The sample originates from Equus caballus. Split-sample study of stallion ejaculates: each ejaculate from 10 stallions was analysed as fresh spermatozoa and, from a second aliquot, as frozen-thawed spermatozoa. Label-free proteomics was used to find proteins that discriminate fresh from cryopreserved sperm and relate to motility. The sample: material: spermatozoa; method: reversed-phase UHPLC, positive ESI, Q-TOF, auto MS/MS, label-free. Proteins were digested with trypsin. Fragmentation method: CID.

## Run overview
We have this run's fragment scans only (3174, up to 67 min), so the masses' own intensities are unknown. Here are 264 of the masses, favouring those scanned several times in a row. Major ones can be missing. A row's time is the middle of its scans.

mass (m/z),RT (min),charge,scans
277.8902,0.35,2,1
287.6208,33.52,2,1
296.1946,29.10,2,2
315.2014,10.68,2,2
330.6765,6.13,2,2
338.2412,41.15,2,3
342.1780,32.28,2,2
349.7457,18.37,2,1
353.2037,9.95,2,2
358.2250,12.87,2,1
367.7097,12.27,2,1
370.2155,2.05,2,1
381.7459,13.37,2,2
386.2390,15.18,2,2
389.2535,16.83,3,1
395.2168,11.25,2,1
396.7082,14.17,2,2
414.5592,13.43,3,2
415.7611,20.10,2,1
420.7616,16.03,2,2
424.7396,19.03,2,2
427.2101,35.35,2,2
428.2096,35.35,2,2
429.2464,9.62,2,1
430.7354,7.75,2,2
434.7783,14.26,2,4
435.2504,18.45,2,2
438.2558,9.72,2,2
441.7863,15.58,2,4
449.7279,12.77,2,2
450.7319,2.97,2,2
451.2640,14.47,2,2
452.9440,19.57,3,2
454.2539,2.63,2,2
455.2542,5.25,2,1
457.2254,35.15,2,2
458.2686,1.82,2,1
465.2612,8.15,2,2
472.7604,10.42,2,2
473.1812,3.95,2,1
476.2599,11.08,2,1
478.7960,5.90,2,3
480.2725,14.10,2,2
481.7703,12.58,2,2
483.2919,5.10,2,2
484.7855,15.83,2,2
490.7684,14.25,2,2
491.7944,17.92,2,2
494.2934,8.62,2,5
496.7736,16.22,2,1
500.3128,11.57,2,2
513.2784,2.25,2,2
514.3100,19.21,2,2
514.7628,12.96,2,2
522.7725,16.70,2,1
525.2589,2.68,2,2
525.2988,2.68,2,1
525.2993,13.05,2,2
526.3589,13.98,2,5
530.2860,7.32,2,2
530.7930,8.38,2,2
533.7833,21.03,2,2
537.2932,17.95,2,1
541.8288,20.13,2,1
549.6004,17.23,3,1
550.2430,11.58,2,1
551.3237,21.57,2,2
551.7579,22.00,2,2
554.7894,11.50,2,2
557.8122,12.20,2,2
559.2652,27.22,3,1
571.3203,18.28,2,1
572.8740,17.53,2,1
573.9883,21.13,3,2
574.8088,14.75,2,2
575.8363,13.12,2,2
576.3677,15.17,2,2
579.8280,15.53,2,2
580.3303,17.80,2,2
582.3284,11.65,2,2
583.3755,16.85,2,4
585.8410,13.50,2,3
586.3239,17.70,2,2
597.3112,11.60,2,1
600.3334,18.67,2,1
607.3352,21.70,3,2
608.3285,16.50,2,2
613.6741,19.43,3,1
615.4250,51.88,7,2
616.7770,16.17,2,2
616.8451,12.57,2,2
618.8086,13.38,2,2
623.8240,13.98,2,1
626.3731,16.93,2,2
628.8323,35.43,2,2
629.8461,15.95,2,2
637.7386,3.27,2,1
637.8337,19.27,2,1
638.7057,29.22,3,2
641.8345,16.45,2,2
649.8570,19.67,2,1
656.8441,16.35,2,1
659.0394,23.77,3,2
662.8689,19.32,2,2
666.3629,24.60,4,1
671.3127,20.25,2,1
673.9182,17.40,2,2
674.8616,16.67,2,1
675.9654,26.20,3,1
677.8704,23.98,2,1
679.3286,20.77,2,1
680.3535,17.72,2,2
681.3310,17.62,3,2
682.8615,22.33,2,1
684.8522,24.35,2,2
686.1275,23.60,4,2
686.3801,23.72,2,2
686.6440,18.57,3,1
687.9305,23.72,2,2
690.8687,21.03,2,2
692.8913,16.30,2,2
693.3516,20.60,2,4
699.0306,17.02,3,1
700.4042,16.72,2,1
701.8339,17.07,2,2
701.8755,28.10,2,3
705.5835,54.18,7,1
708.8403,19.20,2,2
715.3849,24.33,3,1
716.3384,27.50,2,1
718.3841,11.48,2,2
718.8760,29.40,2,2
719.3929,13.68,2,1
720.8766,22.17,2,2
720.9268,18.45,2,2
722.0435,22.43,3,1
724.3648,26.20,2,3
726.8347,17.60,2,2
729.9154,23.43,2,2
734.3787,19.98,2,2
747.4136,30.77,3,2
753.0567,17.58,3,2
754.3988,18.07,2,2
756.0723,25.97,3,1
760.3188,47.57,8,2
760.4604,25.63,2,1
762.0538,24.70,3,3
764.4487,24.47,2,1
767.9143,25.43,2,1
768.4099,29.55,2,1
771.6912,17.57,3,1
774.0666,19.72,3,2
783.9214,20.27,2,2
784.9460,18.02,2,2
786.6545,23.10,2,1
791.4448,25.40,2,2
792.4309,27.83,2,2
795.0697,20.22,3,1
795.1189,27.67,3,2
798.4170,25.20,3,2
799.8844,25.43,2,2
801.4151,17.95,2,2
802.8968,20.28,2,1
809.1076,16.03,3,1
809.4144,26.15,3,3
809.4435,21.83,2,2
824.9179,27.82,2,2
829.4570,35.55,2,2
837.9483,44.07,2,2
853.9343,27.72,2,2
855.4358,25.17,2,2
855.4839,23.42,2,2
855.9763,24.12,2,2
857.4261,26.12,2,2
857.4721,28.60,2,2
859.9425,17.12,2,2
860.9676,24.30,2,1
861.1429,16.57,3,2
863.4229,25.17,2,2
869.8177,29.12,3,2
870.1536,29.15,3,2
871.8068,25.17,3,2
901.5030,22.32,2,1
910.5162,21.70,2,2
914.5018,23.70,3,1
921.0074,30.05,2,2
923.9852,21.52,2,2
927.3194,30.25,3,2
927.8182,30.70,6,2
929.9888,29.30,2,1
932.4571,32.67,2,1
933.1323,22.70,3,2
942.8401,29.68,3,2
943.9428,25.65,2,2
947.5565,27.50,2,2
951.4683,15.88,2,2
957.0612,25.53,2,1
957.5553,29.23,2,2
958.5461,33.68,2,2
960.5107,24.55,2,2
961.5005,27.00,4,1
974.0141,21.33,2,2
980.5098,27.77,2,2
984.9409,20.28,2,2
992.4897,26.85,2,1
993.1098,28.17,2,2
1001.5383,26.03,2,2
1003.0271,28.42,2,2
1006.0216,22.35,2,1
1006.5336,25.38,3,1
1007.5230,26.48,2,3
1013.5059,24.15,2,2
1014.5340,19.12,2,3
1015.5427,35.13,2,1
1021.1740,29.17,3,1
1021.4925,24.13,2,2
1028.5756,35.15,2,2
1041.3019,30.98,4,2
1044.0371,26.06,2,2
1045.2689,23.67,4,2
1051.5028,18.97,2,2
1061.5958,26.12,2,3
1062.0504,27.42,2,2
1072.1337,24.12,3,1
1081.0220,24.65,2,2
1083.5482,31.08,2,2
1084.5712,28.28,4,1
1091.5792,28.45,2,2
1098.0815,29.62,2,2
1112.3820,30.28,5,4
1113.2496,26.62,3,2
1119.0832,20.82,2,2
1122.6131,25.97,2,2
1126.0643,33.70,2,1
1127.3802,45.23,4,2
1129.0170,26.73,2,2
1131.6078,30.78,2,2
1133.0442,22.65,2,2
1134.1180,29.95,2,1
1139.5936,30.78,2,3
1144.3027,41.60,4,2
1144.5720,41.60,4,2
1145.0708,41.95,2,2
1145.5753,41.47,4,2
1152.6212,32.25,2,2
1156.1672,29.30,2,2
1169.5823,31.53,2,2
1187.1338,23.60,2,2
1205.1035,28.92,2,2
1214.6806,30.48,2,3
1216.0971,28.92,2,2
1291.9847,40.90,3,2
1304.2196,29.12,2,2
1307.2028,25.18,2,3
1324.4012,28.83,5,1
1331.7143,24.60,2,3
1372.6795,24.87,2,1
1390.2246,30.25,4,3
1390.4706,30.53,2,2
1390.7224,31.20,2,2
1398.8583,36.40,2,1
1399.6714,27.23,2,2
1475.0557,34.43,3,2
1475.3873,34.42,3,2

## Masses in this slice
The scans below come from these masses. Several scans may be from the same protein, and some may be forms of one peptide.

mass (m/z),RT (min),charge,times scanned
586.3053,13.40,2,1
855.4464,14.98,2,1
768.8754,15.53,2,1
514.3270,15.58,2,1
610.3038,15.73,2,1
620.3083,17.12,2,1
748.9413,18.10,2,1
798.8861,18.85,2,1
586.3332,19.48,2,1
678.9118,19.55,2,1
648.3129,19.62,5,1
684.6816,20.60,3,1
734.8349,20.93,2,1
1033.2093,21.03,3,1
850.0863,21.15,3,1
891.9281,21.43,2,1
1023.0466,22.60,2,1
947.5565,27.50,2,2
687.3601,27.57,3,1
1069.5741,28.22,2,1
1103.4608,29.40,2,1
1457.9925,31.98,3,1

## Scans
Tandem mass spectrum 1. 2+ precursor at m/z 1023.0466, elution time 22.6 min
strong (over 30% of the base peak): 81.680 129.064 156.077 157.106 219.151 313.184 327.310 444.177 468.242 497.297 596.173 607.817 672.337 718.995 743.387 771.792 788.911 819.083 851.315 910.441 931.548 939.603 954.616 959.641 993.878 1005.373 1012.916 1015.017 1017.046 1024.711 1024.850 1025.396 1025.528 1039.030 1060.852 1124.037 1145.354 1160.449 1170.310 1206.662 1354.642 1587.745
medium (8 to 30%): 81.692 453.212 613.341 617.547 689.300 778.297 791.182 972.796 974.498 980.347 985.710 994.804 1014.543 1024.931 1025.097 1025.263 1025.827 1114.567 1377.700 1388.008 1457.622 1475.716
Plausible peptides: {"AGLAGSREPQFVYPNIIGR": "strong, 90%"}
Peaks accounted for:
| m/z | ion |
|---|---|
| 931.548 | y8 |
| 1206.662 | y10 |
| 129.064 | b2 |
| 313.184 | b4 |
| 613.341 | b7 |
| 1114.567 | b11 |
| 1014.543 | precursor-NH3(2+) |

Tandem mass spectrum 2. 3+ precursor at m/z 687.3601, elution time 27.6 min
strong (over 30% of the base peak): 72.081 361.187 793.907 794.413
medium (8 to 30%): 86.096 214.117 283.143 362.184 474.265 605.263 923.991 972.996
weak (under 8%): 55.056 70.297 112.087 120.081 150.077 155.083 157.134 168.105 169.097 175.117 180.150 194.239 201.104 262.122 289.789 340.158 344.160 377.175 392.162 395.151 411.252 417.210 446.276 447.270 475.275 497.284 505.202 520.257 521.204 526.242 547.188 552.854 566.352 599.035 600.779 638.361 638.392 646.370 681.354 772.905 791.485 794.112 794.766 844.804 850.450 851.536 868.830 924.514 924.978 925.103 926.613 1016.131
Plausible peptides: {"VNFIPGLRVDGMDVLC[Carbamidomethyl]VR": "strong, 90%"}
Peaks accounted for:
| m/z | ion |
|---|---|
| 175.117 | y1 |
| 646.370 | y5 |
| 793.907 | y14(2+) |
| 850.450 | y15(2+) |
| 923.991 | y16(2+) |
| 214.117 | b2 |
| 361.187 | b3 |
| 474.265 | b4 |
| 344.160 | b3-NH3 |
| 446.276 | a4 |
| 681.354 | precursor-H2O(3+) |
| 638.361 | PGLRVD internal |
| 72.081 | imm. V |
| 86.096 | imm. L/I |
| 112.087 | imm. R-NH3 |
| 120.081 | imm. F |

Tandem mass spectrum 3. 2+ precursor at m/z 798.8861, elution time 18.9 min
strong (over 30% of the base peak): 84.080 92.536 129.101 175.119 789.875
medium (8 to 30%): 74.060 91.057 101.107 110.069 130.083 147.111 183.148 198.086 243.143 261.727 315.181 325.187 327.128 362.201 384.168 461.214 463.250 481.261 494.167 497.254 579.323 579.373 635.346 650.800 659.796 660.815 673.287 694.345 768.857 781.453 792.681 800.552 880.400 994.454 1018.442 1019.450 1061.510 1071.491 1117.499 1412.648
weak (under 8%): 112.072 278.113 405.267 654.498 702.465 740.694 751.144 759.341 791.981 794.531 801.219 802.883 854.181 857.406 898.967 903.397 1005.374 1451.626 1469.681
Plausible peptides: {"KGFFVDYYNTTNK": "very strong, 99%"}
Peaks accounted for:
| m/z | ion |
|---|---|
| 147.111 | y1 |
| 362.201 | y3 |
| 463.250 | y4 |
| 903.397 | y7 |
| 1018.442 | y8 |
| 1117.499 | y9 |
| 579.323 | b5 |
| 694.345 | b6 |
| 857.406 | b7 |
| 129.101 | y1-H2O |
| 130.083 | y1-NH3 |
| 243.143 | y2-H2O |
| 1451.626 | y12-NH3 |
| 315.181 | b3-H2O |
| 659.796 | b11-H2O(2+) |
| 101.107 | a1 |
| 789.875 | precursor-H2O(2+) |
| 74.060 | imm. T |
| 84.080 | imm. K-NH3 |
| 1019.450 | y8 13C |

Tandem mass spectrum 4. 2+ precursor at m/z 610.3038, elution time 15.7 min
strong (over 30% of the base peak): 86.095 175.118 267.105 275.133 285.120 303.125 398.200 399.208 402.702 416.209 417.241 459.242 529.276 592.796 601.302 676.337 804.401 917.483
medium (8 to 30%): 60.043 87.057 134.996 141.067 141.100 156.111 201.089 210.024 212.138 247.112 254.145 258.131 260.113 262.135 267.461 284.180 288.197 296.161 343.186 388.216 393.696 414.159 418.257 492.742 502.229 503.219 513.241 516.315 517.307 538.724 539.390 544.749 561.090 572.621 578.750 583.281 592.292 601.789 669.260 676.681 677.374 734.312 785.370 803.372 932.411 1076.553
Plausible peptides: {"GSGTLQC[Carbamidomethyl]VELR": "very strong, 99%"}
Peaks accounted for:
| m/z | ion |
|---|---|
| 175.118 | y1 |
| 288.197 | y2 |
| 417.241 | y3 |
| 516.315 | y4 |
| 676.337 | y5 |
| 804.401 | y6 |
| 402.702 | y6(2+) |
| 917.483 | y7 |
| 459.242 | y7(2+) |
| 303.125 | b4 |
| 416.209 | b5 |
| 803.372 | b8 |
| 932.411 | b9 |
| 393.696 | y6-H2O(2+) |
| 529.276 | y9-H2O(2+) |
| 285.120 | b4-H2O |
| 398.200 | b5-H2O |
| 785.370 | b8-H2O |
| 275.133 | a4 |
| 388.216 | a5 |
| 601.302 | precursor-H2O(2+) |
| 601.789 | precursor-NH3(2+) |
| 502.229 | C[Carbamidomethyl]VEL internal |
| 60.043 | imm. S |
| 86.095 | imm. L/I |

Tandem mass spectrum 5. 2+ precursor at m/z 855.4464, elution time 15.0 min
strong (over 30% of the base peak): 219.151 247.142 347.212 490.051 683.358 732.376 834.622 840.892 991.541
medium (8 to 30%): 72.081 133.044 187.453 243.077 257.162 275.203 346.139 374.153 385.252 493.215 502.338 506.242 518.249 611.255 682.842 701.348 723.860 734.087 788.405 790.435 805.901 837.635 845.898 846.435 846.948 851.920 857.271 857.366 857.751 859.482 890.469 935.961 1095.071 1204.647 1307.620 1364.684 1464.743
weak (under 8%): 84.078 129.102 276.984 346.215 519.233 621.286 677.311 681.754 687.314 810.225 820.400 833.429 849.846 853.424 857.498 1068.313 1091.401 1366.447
Plausible peptides: {"VFVC[Carbamidomethyl]GGVTTATDVQKK": "very strong, 99%"}
Peaks accounted for:
| m/z | ion |
|---|---|
| 275.203 | y2 |
| 502.338 | y4 |
| 991.541 | y9 |
| 1204.647 | y12 |
| 1364.684 | y13 |
| 682.842 | y13(2+) |
| 732.376 | y14(2+) |
| 805.901 | y15(2+) |
| 247.142 | b2 |
| 346.215 | b3 |
| 506.242 | b4 |
| 820.400 | b8 |
| 1307.620 | b13 |
| 129.102 | y1-H2O |
| 385.252 | y3-H2O |
| 723.860 | y14-NH3(2+) |
| 701.348 | b7-H2O |
| 219.151 | a2 |
| 846.435 | precursor-H2O(2+) |
| 846.948 | precursor-NH3(2+) |
| 257.162 | QK internal |
| 72.081 | imm. V |
| 133.044 | imm. C(cam) |

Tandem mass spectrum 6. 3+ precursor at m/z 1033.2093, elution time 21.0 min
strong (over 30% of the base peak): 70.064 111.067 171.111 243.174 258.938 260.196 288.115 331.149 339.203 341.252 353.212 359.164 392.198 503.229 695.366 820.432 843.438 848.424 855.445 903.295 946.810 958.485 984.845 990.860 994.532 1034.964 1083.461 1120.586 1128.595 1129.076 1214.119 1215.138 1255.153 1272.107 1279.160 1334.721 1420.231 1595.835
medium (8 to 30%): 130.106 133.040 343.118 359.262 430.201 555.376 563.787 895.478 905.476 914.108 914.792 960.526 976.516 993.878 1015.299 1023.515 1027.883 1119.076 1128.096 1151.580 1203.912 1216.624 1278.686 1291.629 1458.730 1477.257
Plausible peptides: {"AVC[Carbamidomethyl]VLKGDGPVHGVIHFEQQQEGGPVVLK": "strong, 90%"}
Peaks accounted for:
| m/z | ion |
|---|---|
| 260.196 | y2 |
| 359.262 | y3 |
| 555.376 | y5 |
| 1458.730 | y13 |
| 1595.835 | y14 |
| 1128.096 | y21(2+) |
| 1214.119 | y23(2+) |
| 1334.721 | y25(2+) |
| 171.111 | b2 |
| 331.149 | b3 |
| 843.438 | b8 |
| 695.366 | b14(2+) |
| 820.432 | b16(2+) |
| 958.485 | b18(2+) |
| 1272.107 | b24(2+) |
| 243.174 | y2-NH3 |
| 341.252 | y3-H2O |
| 895.478 | y16-H2O(2+) |
| 1119.076 | y21-H2O(2+) |
| 1216.624 | b12-NH3 |
| 70.064 | imm. P |

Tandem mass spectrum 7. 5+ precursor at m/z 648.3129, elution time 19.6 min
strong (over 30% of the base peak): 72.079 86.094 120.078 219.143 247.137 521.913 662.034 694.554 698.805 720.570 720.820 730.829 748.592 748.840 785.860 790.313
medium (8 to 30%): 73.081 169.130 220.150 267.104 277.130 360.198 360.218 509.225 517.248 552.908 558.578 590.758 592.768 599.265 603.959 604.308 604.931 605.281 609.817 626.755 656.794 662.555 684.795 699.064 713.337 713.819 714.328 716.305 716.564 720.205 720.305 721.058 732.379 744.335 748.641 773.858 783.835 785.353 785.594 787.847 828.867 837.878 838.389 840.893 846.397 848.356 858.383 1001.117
Plausible peptides: {"VFLSFHRPFWNDEHIEGGHSNTDRPSR": "weak, 60%"}
Peaks accounted for:
| m/z | ion |
|---|---|
| 656.794 | y12(2+) |
| 713.337 | y13(2+) |
| 846.397 | y15(2+) |
| 838.389 | b13(2+) |
| 837.878 | y15-NH3(2+) |
| 72.079 | imm. V |
| 86.094 | imm. L/I |
| 120.078 | imm. F |

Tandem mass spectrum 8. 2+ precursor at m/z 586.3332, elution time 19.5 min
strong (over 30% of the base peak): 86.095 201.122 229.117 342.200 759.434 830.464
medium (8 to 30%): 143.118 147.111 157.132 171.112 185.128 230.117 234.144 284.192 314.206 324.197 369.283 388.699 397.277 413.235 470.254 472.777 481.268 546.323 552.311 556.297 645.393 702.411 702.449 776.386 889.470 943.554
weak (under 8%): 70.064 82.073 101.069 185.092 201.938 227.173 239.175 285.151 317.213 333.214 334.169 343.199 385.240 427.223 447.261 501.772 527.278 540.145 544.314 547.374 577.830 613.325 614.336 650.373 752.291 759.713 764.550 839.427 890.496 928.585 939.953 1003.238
Plausible peptides: {"DLLAGGVAAAVSK": "very strong, 99%"}
Peaks accounted for:
| m/z | ion |
|---|---|
| 147.111 | y1 |
| 234.144 | y2 |
| 333.214 | y3 |
| 546.323 | y6 |
| 645.393 | y7 |
| 702.411 | y8 |
| 759.434 | y9 |
| 830.464 | y10 |
| 943.554 | y11 |
| 229.117 | b2 |
| 342.200 | b3 |
| 413.235 | b4 |
| 470.254 | b5 |
| 527.278 | b6 |
| 343.199 | y8-NH3(2+) |
| 324.197 | b3-H2O |
| 201.122 | a2 |
| 314.206 | a3 |
| 385.240 | a4 |
| 577.830 | precursor-NH3(2+) |
| 143.118 | VA-CO internal |
| 157.132 | LA-CO internal |
| 171.112 | VA internal |
| 185.128 | LA internal |
| 227.173 | LL internal |
| 86.095 | imm. L/I |

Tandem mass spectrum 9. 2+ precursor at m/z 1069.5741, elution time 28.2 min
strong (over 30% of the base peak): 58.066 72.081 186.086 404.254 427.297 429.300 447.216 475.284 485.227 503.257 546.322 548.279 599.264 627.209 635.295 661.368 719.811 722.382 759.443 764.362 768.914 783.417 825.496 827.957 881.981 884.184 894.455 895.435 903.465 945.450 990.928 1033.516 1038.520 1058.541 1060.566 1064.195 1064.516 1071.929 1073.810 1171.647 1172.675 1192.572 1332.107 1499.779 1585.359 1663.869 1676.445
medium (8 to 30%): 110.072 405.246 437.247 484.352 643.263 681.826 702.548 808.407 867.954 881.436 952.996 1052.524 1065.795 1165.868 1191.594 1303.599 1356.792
Plausible peptides: {"LFDATSFGKDLLAGGVAAAVSK": "very strong, 99%"}
Peaks accounted for:
| m/z | ion |
|---|---|
| 404.254 | y4 |
| 475.284 | y5 |
| 546.322 | y6 |
| 759.443 | y9 |
| 1171.647 | y13 |
| 1356.792 | y15 |
| 881.981 | y19(2+) |
| 447.216 | b4 |
| 548.279 | b5 |
| 635.295 | b6 |
| 1663.869 | b17 |
| 867.954 | b18(2+) |
| 903.465 | b19(2+) |
| 952.996 | b20(2+) |
| 764.362 | b7-H2O |
| 1064.516 | b10-H2O |
| 894.455 | b19-H2O(2+) |
| 1060.566 | precursor-H2O(2+) |
| 186.086 | AGG internal |
| 72.081 | imm. V |

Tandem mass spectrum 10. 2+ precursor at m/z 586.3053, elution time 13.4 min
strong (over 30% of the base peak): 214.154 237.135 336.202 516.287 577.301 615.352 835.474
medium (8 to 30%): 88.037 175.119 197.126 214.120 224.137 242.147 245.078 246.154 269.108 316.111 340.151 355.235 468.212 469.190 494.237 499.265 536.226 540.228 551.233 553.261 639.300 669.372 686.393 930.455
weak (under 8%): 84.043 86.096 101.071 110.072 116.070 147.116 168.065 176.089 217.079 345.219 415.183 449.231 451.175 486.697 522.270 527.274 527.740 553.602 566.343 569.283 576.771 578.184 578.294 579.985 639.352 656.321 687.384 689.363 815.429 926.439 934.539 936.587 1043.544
Plausible peptides: {"QLDEAVGNVAR": "very strong, 99%"}
Peaks accounted for:
| m/z | ion |
|---|---|
| 175.119 | y1 |
| 246.154 | y2 |
| 345.219 | y3 |
| 516.287 | y5 |
| 615.352 | y6 |
| 686.393 | y7 |
| 815.429 | y8 |
| 930.455 | y9 |
| 1043.544 | y10 |
| 522.270 | y10(2+) |
| 242.147 | b2 |
| 656.321 | b6 |
| 926.439 | b9 |
| 499.265 | y5-NH3 |
| 669.372 | y7-NH3 |
| 224.137 | b2-H2O |
| 340.151 | b3-NH3 |
| 468.212 | b4-H2O |
| 469.190 | b4-NH3 |
| 540.228 | b5-NH3 |
| 639.300 | b6-NH3 |
| 101.071 | a1 |
| 214.154 | a2 |
| 577.301 | precursor-H2O(2+) |
| 316.111 | DEA internal |
| 84.043 | imm. E-H2O |
| 86.096 | imm. L/I |
| 88.037 | imm. D |

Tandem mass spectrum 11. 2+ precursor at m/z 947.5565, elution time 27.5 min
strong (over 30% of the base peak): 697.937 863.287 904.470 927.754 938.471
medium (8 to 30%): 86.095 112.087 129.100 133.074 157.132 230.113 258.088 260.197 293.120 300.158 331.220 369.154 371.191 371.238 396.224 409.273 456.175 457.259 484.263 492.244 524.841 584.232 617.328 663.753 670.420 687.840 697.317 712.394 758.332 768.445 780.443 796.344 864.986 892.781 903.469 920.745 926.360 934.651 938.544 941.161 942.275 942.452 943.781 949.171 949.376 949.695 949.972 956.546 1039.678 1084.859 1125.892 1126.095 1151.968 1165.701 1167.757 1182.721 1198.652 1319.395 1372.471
Plausible peptides: {"ALEADLVLLTVSGPALRR": "weak, 60%"}
Peaks accounted for:
| m/z | ion |
|---|---|
| 331.220 | y2 |
| 956.546 | y9 |
| 1182.721 | y11 |
| 697.937 | y13(2+) |
| 712.394 | b7 |
| 938.544 | b9 |
| 1165.701 | y11-NH3 |
| 157.132 | a2 |
| 86.095 | imm. L/I |
| 112.087 | imm. R-NH3 |

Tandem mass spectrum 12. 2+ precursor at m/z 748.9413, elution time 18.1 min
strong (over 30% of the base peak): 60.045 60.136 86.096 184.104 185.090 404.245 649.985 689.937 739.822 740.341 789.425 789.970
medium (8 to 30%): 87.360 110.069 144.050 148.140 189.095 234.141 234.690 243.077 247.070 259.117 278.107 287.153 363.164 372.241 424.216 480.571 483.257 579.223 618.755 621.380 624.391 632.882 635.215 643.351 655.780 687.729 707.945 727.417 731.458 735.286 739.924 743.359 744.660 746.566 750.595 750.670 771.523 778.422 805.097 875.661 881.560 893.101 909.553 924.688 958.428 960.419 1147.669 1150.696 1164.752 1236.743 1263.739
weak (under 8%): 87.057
Plausible peptides: {"RLTPSLLQPSVASK": "weak, 60%"}
Peaks accounted for:
| m/z | ion |
|---|---|
| 234.141 | y2 |
| 404.245 | y4 |
| 909.553 | b8 |
| 1263.739 | b12 |
| 881.560 | a8 |
| 739.924 | precursor-H2O(2+) |
| 60.045 | imm. S |
| 86.096 | imm. L/I |

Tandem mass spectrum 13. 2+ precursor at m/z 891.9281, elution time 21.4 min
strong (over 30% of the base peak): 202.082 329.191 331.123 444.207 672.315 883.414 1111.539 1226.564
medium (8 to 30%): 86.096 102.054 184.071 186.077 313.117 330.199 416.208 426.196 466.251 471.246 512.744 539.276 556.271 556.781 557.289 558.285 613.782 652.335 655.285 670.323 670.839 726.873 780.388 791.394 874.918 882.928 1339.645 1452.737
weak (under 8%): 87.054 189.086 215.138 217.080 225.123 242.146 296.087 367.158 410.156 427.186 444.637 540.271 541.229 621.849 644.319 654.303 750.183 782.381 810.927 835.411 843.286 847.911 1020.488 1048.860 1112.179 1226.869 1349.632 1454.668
Plausible peptides: {"NSELIDPSFQWHGPR": "very strong, 99%"}
Peaks accounted for:
| m/z | ion |
|---|---|
| 329.191 | y3 |
| 466.251 | y4 |
| 652.335 | y5 |
| 780.388 | y6 |
| 1111.539 | y9 |
| 556.271 | y9(2+) |
| 1226.564 | y10 |
| 613.782 | y10(2+) |
| 1339.645 | y11 |
| 670.323 | y11(2+) |
| 1452.737 | y12 |
| 726.873 | y12(2+) |
| 791.394 | y13(2+) |
| 202.082 | b2 |
| 331.123 | b3 |
| 444.207 | b4 |
| 557.289 | b5 |
| 672.315 | b6 |
| 1454.668 | b12 |
| 782.381 | y13-H2O(2+) |
| 184.071 | b2-H2O |
| 313.117 | b3-H2O |
| 426.196 | b4-H2O |
| 427.186 | b4-NH3 |
| 539.276 | b5-H2O |
| 540.271 | b5-NH3 |
| 654.303 | b6-H2O |
| 655.285 | b6-NH3 |
| 87.054 | a1 |
| 644.319 | a6 |
| 882.928 | precursor-H2O(2+) |
| 883.414 | precursor-NH3(2+) |
| 189.086 | SE-CO internal |
| 217.080 | SE internal |
| 471.246 | ELID internal |
| 86.096 | imm. L/I |
| 102.054 | imm. E |

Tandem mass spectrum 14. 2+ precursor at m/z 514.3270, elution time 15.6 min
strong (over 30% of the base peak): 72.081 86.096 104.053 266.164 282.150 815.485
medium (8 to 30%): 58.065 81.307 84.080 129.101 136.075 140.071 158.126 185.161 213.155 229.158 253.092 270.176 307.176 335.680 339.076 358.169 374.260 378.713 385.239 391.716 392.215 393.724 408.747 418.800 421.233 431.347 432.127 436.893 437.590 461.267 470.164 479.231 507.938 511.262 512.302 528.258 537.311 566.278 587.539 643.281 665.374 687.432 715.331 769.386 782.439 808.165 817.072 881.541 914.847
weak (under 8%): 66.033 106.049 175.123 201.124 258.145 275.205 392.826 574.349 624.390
Plausible peptides: {"LVGALLGEKK": "very strong, 99%"}
Peaks accounted for:
| m/z | ion |
|---|---|
| 275.205 | y2 |
| 461.267 | y4 |
| 574.349 | y5 |
| 687.432 | y6 |
| 815.485 | y8 |
| 213.155 | b2 |
| 270.176 | b3 |
| 881.541 | b9 |
| 129.101 | y1-H2O |
| 185.161 | a2 |
| 72.081 | imm. V |
| 84.080 | imm. K-NH3 |
| 86.096 | imm. L/I |

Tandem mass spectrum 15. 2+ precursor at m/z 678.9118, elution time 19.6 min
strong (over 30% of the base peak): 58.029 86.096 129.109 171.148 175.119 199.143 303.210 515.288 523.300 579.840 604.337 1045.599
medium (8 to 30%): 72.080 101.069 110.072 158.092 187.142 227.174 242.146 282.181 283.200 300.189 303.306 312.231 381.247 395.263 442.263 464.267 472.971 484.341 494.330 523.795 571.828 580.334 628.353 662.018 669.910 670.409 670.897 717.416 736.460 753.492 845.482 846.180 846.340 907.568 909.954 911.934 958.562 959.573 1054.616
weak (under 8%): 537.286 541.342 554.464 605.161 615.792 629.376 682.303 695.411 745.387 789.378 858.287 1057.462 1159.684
Plausible peptides: {"VVISLQLTAEKR": "very strong, 99%"}
Peaks accounted for:
| m/z | ion |
|---|---|
| 175.119 | y1 |
| 303.210 | y2 |
| 604.337 | y5 |
| 717.416 | y6 |
| 845.482 | y7 |
| 958.562 | y8 |
| 1045.599 | y9 |
| 523.300 | y9(2+) |
| 579.840 | y10(2+) |
| 629.376 | y11(2+) |
| 199.143 | b2 |
| 312.231 | b3 |
| 753.492 | b7 |
| 1054.616 | b10 |
| 158.092 | y1-NH3 |
| 381.247 | b4-H2O |
| 494.330 | b5-H2O |
| 736.460 | b7-NH3 |
| 907.568 | b9-H2O |
| 171.148 | a2 |
| 669.910 | precursor-H2O(2+) |
| 670.409 | precursor-NH3(2+) |
| 282.181 | VIS-H2O internal |
| 300.189 | VIS internal |
| 442.263 | ISLQ internal |
| 72.080 | imm. V |
| 86.096 | imm. L/I |

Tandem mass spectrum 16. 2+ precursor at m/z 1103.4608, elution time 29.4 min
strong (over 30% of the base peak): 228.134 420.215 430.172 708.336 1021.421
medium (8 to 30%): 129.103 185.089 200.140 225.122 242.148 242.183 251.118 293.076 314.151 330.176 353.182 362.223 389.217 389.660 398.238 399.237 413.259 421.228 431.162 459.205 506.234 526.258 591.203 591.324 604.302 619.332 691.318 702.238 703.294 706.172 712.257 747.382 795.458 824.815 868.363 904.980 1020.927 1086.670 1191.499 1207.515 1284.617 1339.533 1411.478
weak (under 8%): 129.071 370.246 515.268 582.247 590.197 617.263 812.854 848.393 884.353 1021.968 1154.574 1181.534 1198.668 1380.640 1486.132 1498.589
Plausible peptides: {"LQFMVQGC[Carbamidomethyl]ENMC[Carbamidomethyl]PSMNLF": "strong, 90%"}
Peaks accounted for:
| m/z | ion |
|---|---|
| 708.336 | y6 |
| 868.363 | y7 |
| 242.148 | b2 |
| 389.217 | b3 |
| 747.382 | b6 |
| 1207.515 | b10 |
| 1498.589 | b12 |
| 225.122 | b2-NH3 |

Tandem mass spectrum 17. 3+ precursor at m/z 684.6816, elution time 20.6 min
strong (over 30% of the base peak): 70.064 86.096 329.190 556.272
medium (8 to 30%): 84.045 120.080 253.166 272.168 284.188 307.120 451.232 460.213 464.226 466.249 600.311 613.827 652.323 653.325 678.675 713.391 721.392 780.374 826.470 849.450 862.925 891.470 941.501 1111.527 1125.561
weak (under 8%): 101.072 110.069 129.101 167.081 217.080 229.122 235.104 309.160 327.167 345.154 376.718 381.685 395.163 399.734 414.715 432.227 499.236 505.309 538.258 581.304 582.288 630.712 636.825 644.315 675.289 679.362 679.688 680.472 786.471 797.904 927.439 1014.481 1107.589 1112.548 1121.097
Compared with scan 13, the neutral mass is about 269.18 Da heavier. Shared peaks include that scan's y3, y4, y5, y6, y9 and y9(2+). Shifted by that mass: that scan's b3 to 600.311 (b5 here), b4 to 713.391 (b6 here), b5 to 826.470 (b7 here), b6 to 941.501 (b8 here).
Plausible peptides: {"LRNSELIDPSFQWHGPR": "very strong, 99%"}
Peaks accounted for:
| m/z | ion |
|---|---|
| 272.168 | y2 |
| 329.190 | y3 |
| 466.249 | y4 |
| 652.323 | y5 |
| 780.374 | y6 |
| 927.439 | y7 |
| 464.226 | y7(2+) |
| 1014.481 | y8 |
| 1111.527 | y9 |
| 556.272 | y9(2+) |
| 600.311 | b5 |
| 713.391 | b6 |
| 826.470 | b7 |
| 941.501 | b8 |
| 1125.561 | b10 |
| 636.825 | b11(2+) |
| 499.236 | y8-NH3(2+) |
| 253.166 | b2-NH3 |
| 582.288 | b5-H2O |
| 1107.589 | b10-H2O |
| 678.675 | precursor-H2O(3+) |
| 217.080 | SE internal |
| 235.104 | SF internal |
| 460.213 | PSFQ internal |
| 70.064 | imm. P |
| 84.045 | imm. E-H2O |
| 86.096 | imm. L/I |
| 110.069 | imm. H |
| 120.080 | imm. F |

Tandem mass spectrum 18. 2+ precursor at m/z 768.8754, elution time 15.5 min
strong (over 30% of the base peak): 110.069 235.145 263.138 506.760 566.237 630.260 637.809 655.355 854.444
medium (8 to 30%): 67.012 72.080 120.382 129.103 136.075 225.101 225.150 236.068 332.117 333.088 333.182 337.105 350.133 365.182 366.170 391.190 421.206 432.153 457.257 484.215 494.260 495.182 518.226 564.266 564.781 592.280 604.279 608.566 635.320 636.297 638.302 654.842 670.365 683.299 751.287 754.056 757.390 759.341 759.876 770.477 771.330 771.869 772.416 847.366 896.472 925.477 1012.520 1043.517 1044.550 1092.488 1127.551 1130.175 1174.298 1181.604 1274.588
Plausible peptides: {"YVFDSAPSHSISAR": "very strong, 99%"}
Peaks accounted for:
| m/z | ion |
|---|---|
| 333.182 | y3 |
| 670.365 | y6 |
| 757.390 | y7 |
| 854.444 | y8 |
| 925.477 | y9 |
| 1012.520 | y10 |
| 506.760 | y10(2+) |
| 1127.551 | y11 |
| 564.266 | y11(2+) |
| 1274.588 | y12 |
| 637.809 | y12(2+) |
| 263.138 | b2 |
| 683.299 | b6 |
| 235.145 | a2 |
| 759.876 | precursor-H2O(2+) |
| 350.133 | FDS internal |
| 72.080 | imm. V |
| 110.069 | imm. H |
| 136.075 | imm. Y |

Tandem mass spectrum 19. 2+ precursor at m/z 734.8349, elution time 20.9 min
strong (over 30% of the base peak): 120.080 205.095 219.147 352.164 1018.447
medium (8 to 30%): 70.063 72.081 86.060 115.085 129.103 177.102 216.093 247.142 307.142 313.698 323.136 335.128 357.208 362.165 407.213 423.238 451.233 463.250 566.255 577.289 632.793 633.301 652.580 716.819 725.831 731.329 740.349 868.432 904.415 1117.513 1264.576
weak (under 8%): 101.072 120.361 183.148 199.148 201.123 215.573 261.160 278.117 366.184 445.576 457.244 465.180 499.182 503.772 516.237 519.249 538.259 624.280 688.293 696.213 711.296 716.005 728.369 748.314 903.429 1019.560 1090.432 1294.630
Compared with scan 3, this peptide measures about 128.10 Da lighter. Shared peaks include scan 3's y4, y8 and y9. Shifted by that mass: scan 3's b6 to 566.255 (b5 here).
Plausible peptides: {"GFFVDYYNTTNK": "very strong, 99%"}
Peaks accounted for:
| m/z | ion |
|---|---|
| 261.160 | y2 |
| 463.250 | y4 |
| 577.289 | y5 |
| 740.349 | y6 |
| 903.429 | y7 |
| 1018.447 | y8 |
| 1117.513 | y9 |
| 1264.576 | y10 |
| 632.793 | y10(2+) |
| 205.095 | b2 |
| 352.164 | b3 |
| 451.233 | b4 |
| 566.255 | b5 |
| 129.103 | y1-H2O |
| 362.165 | y6-NH3(2+) |
| 624.280 | y10-NH3(2+) |
| 1090.432 | b9-NH3 |
| 177.102 | a2 |
| 423.238 | a4 |
| 725.831 | precursor-H2O(2+) |
| 219.147 | FV-CO internal |
| 247.142 | FV internal |
| 72.081 | imm. V |
| 120.080 | imm. F |

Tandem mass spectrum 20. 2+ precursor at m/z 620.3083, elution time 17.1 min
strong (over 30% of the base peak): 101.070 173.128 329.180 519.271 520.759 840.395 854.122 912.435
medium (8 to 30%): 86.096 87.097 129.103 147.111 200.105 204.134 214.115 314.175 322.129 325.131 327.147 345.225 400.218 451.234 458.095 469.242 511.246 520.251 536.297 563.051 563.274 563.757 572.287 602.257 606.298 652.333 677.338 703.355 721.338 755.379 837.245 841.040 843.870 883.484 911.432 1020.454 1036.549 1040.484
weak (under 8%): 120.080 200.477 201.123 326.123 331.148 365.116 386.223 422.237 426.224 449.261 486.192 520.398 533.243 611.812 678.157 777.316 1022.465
Plausible peptides: {"SLQAYASLC[Carbamidomethyl]AR": "very strong, 99%"}
Peaks accounted for:
| m/z | ion |
|---|---|
| 519.271 | y4 |
| 606.298 | y5 |
| 677.338 | y6 |
| 840.395 | y7 |
| 911.432 | y8 |
| 520.251 | y9(2+) |
| 201.123 | b2 |
| 329.180 | b3 |
| 400.218 | b4 |
| 563.274 | b5 |
| 721.338 | b7 |
| 1022.465 | y9-NH3 |
| 511.246 | y9-H2O(2+) |
| 173.128 | a2 |
| 86.096 | imm. L/I |
| 101.070 | imm. Q |

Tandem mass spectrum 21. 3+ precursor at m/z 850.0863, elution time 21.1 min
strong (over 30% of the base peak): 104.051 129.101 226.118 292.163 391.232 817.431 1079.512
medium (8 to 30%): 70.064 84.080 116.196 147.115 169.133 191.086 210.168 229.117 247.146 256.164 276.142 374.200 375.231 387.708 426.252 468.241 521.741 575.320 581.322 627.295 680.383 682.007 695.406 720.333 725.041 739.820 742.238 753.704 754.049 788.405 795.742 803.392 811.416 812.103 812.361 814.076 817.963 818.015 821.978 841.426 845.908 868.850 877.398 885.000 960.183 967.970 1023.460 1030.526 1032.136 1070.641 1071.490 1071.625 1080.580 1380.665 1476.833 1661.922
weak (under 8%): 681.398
Plausible peptides: {"YKVPQLEIVPNSAEERLHS[Phospho]MK": "weak, 45%", "YKVPQLEIVPNS[Phospho]AEERLHSMK": "very weak, 20%"}
Positional isomers that this scan does not fully resolve.
Peaks accounted for (first sequence):
| m/z | ion |
|---|---|
| 147.115 | y1 |
| 739.820 | y12(2+) |
| 845.908 | y14(2+) |
| 1079.512 | y18(2+) |
| 292.163 | b2 |
| 391.232 | b3 |
| 1070.641 | b9 |
| 129.101 | y1-H2O |
| 1380.665 | y12-H3PO4 |
| 1030.526 | y18-H3PO4(2+) |
| 374.200 | b3-NH3 |
| 817.431 | precursor-H3PO4(3+) |
| 468.241 | PQLE internal |
| 70.064 | imm. P |
| 84.080 | imm. K-NH3 |
| 104.051 | imm. M |

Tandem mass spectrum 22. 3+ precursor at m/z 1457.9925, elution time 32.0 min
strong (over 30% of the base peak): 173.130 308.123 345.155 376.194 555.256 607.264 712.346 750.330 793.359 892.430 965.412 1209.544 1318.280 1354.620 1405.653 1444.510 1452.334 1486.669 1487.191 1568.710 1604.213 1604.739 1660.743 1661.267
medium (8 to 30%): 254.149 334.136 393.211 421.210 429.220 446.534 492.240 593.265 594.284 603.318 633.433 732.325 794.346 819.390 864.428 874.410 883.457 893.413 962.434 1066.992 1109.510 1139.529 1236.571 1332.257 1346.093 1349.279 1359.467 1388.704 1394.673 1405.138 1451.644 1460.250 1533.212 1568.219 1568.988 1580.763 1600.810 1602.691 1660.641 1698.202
Plausible peptides: {"GYSLADWVC[Carbamidomethyl]LAYYTSGFNTAAVDHEADGSTNN[Deamidated]GIFQVNSR": "moderate, 65%", "GYSLADWVC[Carbamidomethyl]LAYYTSGFNTAAVDHEADGSTN[Deamidated]NGIFQVNSR": "very weak, 15%"}
Positional isomers that this scan does not fully resolve.
Peaks accounted for (first sequence):
| m/z | ion |
|---|---|
| 376.194 | y3 |
| 603.318 | y5 |
| 1394.673 | y13 |
| 1209.544 | y23(2+) |
| 1405.653 | y27(2+) |
| 1487.191 | y28(2+) |
| 1568.710 | y29(2+) |
| 1604.213 | y30(2+) |
| 1660.743 | y31(2+) |
| 308.123 | b3 |
| 421.210 | b4 |
| 492.240 | b5 |
| 607.264 | b6 |
| 793.359 | b7 |
| 892.430 | b8 |
| 1236.571 | b11 |
| 1346.093 | y26-H2O(2+) |
| 874.410 | b8-H2O |
| 393.211 | a4 |
| 864.428 | a8 |
| 1452.334 | precursor-NH3(3+) |

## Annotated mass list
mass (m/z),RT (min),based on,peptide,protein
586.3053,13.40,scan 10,QLDEAVGNVAR,AKAP4
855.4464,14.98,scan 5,VFVC[Carbamidomethyl]GGVTTATDVQKK,a variant or close relative of BTB domain-containing protein (F7A6Z7)
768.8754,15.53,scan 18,YVFDSAPSHSISAR,CIMAP1A
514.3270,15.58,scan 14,LVGALLGEKK,AKAP4
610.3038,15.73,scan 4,GSGTLQC[Carbamidomethyl]VELR,KLK1E2
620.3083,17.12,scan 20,SLQAYASLC[Carbamidomethyl]AR,ZAN
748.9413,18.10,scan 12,RLTPSLLQPSVASK (uncertain),"IQ domain-containing protein N (A0A9L0S995), if the peptide is right"
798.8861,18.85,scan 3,KGFFVDYYNTTNK,AKAP3
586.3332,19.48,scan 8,DLLAGGVAAAVSK,SLC25A31
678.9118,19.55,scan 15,VVISLQLTAEKR,PRDX6
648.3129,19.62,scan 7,VFLSFHRPFWNDEHIEGGHSNTDRPSR (uncertain),"IL4I1, if the peptide is right"
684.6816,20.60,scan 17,LRNSELIDPSFQWHGPR,ZPBP
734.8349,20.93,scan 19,GFFVDYYNTTNK,AKAP3
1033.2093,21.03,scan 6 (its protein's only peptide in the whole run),AVC[Carbamidomethyl]VLKGDGPVHGVIHFEQQQEGGPVVLK,SOD1 (rests on one peptide)
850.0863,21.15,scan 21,YKVPQLEIVPNSAEERLHS[Phospho]MK (only a guess),"CSN1S1 of Bos taurus, a contaminant, if the peptide is right"
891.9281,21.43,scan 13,NSELIDPSFQWHGPR,ZPBP
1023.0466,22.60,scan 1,AGLAGSREPQFVYPNIIGR,ACTRT3
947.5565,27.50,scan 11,ALEADLVLLTVSGPALRR (uncertain),"IL4I1, if the peptide is right"
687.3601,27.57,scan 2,VNFIPGLRVDGMDVLC[Carbamidomethyl]VR,PDHA2
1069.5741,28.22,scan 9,LFDATSFGKDLLAGGVAAAVSK,SLC25A31
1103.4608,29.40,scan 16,LQFMVQGC[Carbamidomethyl]ENMC[Carbamidomethyl]PSMNLF,ACRV1
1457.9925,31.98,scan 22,GYSLADWVC[Carbamidomethyl]LAYYTSGFNTAAVDHEADGSTNN[Deamidated]GIFQVNSR (uncertain),"SPACA3, if the peptide is right"

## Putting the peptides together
- Scans 3 and 19: 2 peptides of A-kinase anchoring protein 3 (AKAP3, A0A3Q2HIA1). These scans cover residues 87-99 of its 861 residues.
- Scans 8 and 9: 2 peptides of ADP/ATP translocase (SLC25A31, F7DPW3). These scans cover residues 18-39 of its 323 residues.
- Scans 10 and 14: 2 peptides of A-kinase anchoring protein 4 (AKAP4, F6Y5Z4). These scans cover residues 422-431 and 827-837 of its 848 residues.
- Scans 13 and 17: 2 peptides of Zona pellucida binding protein (ZPBP, A0A3Q2GWC0). These scans cover residues 223-239 of its 497 residues.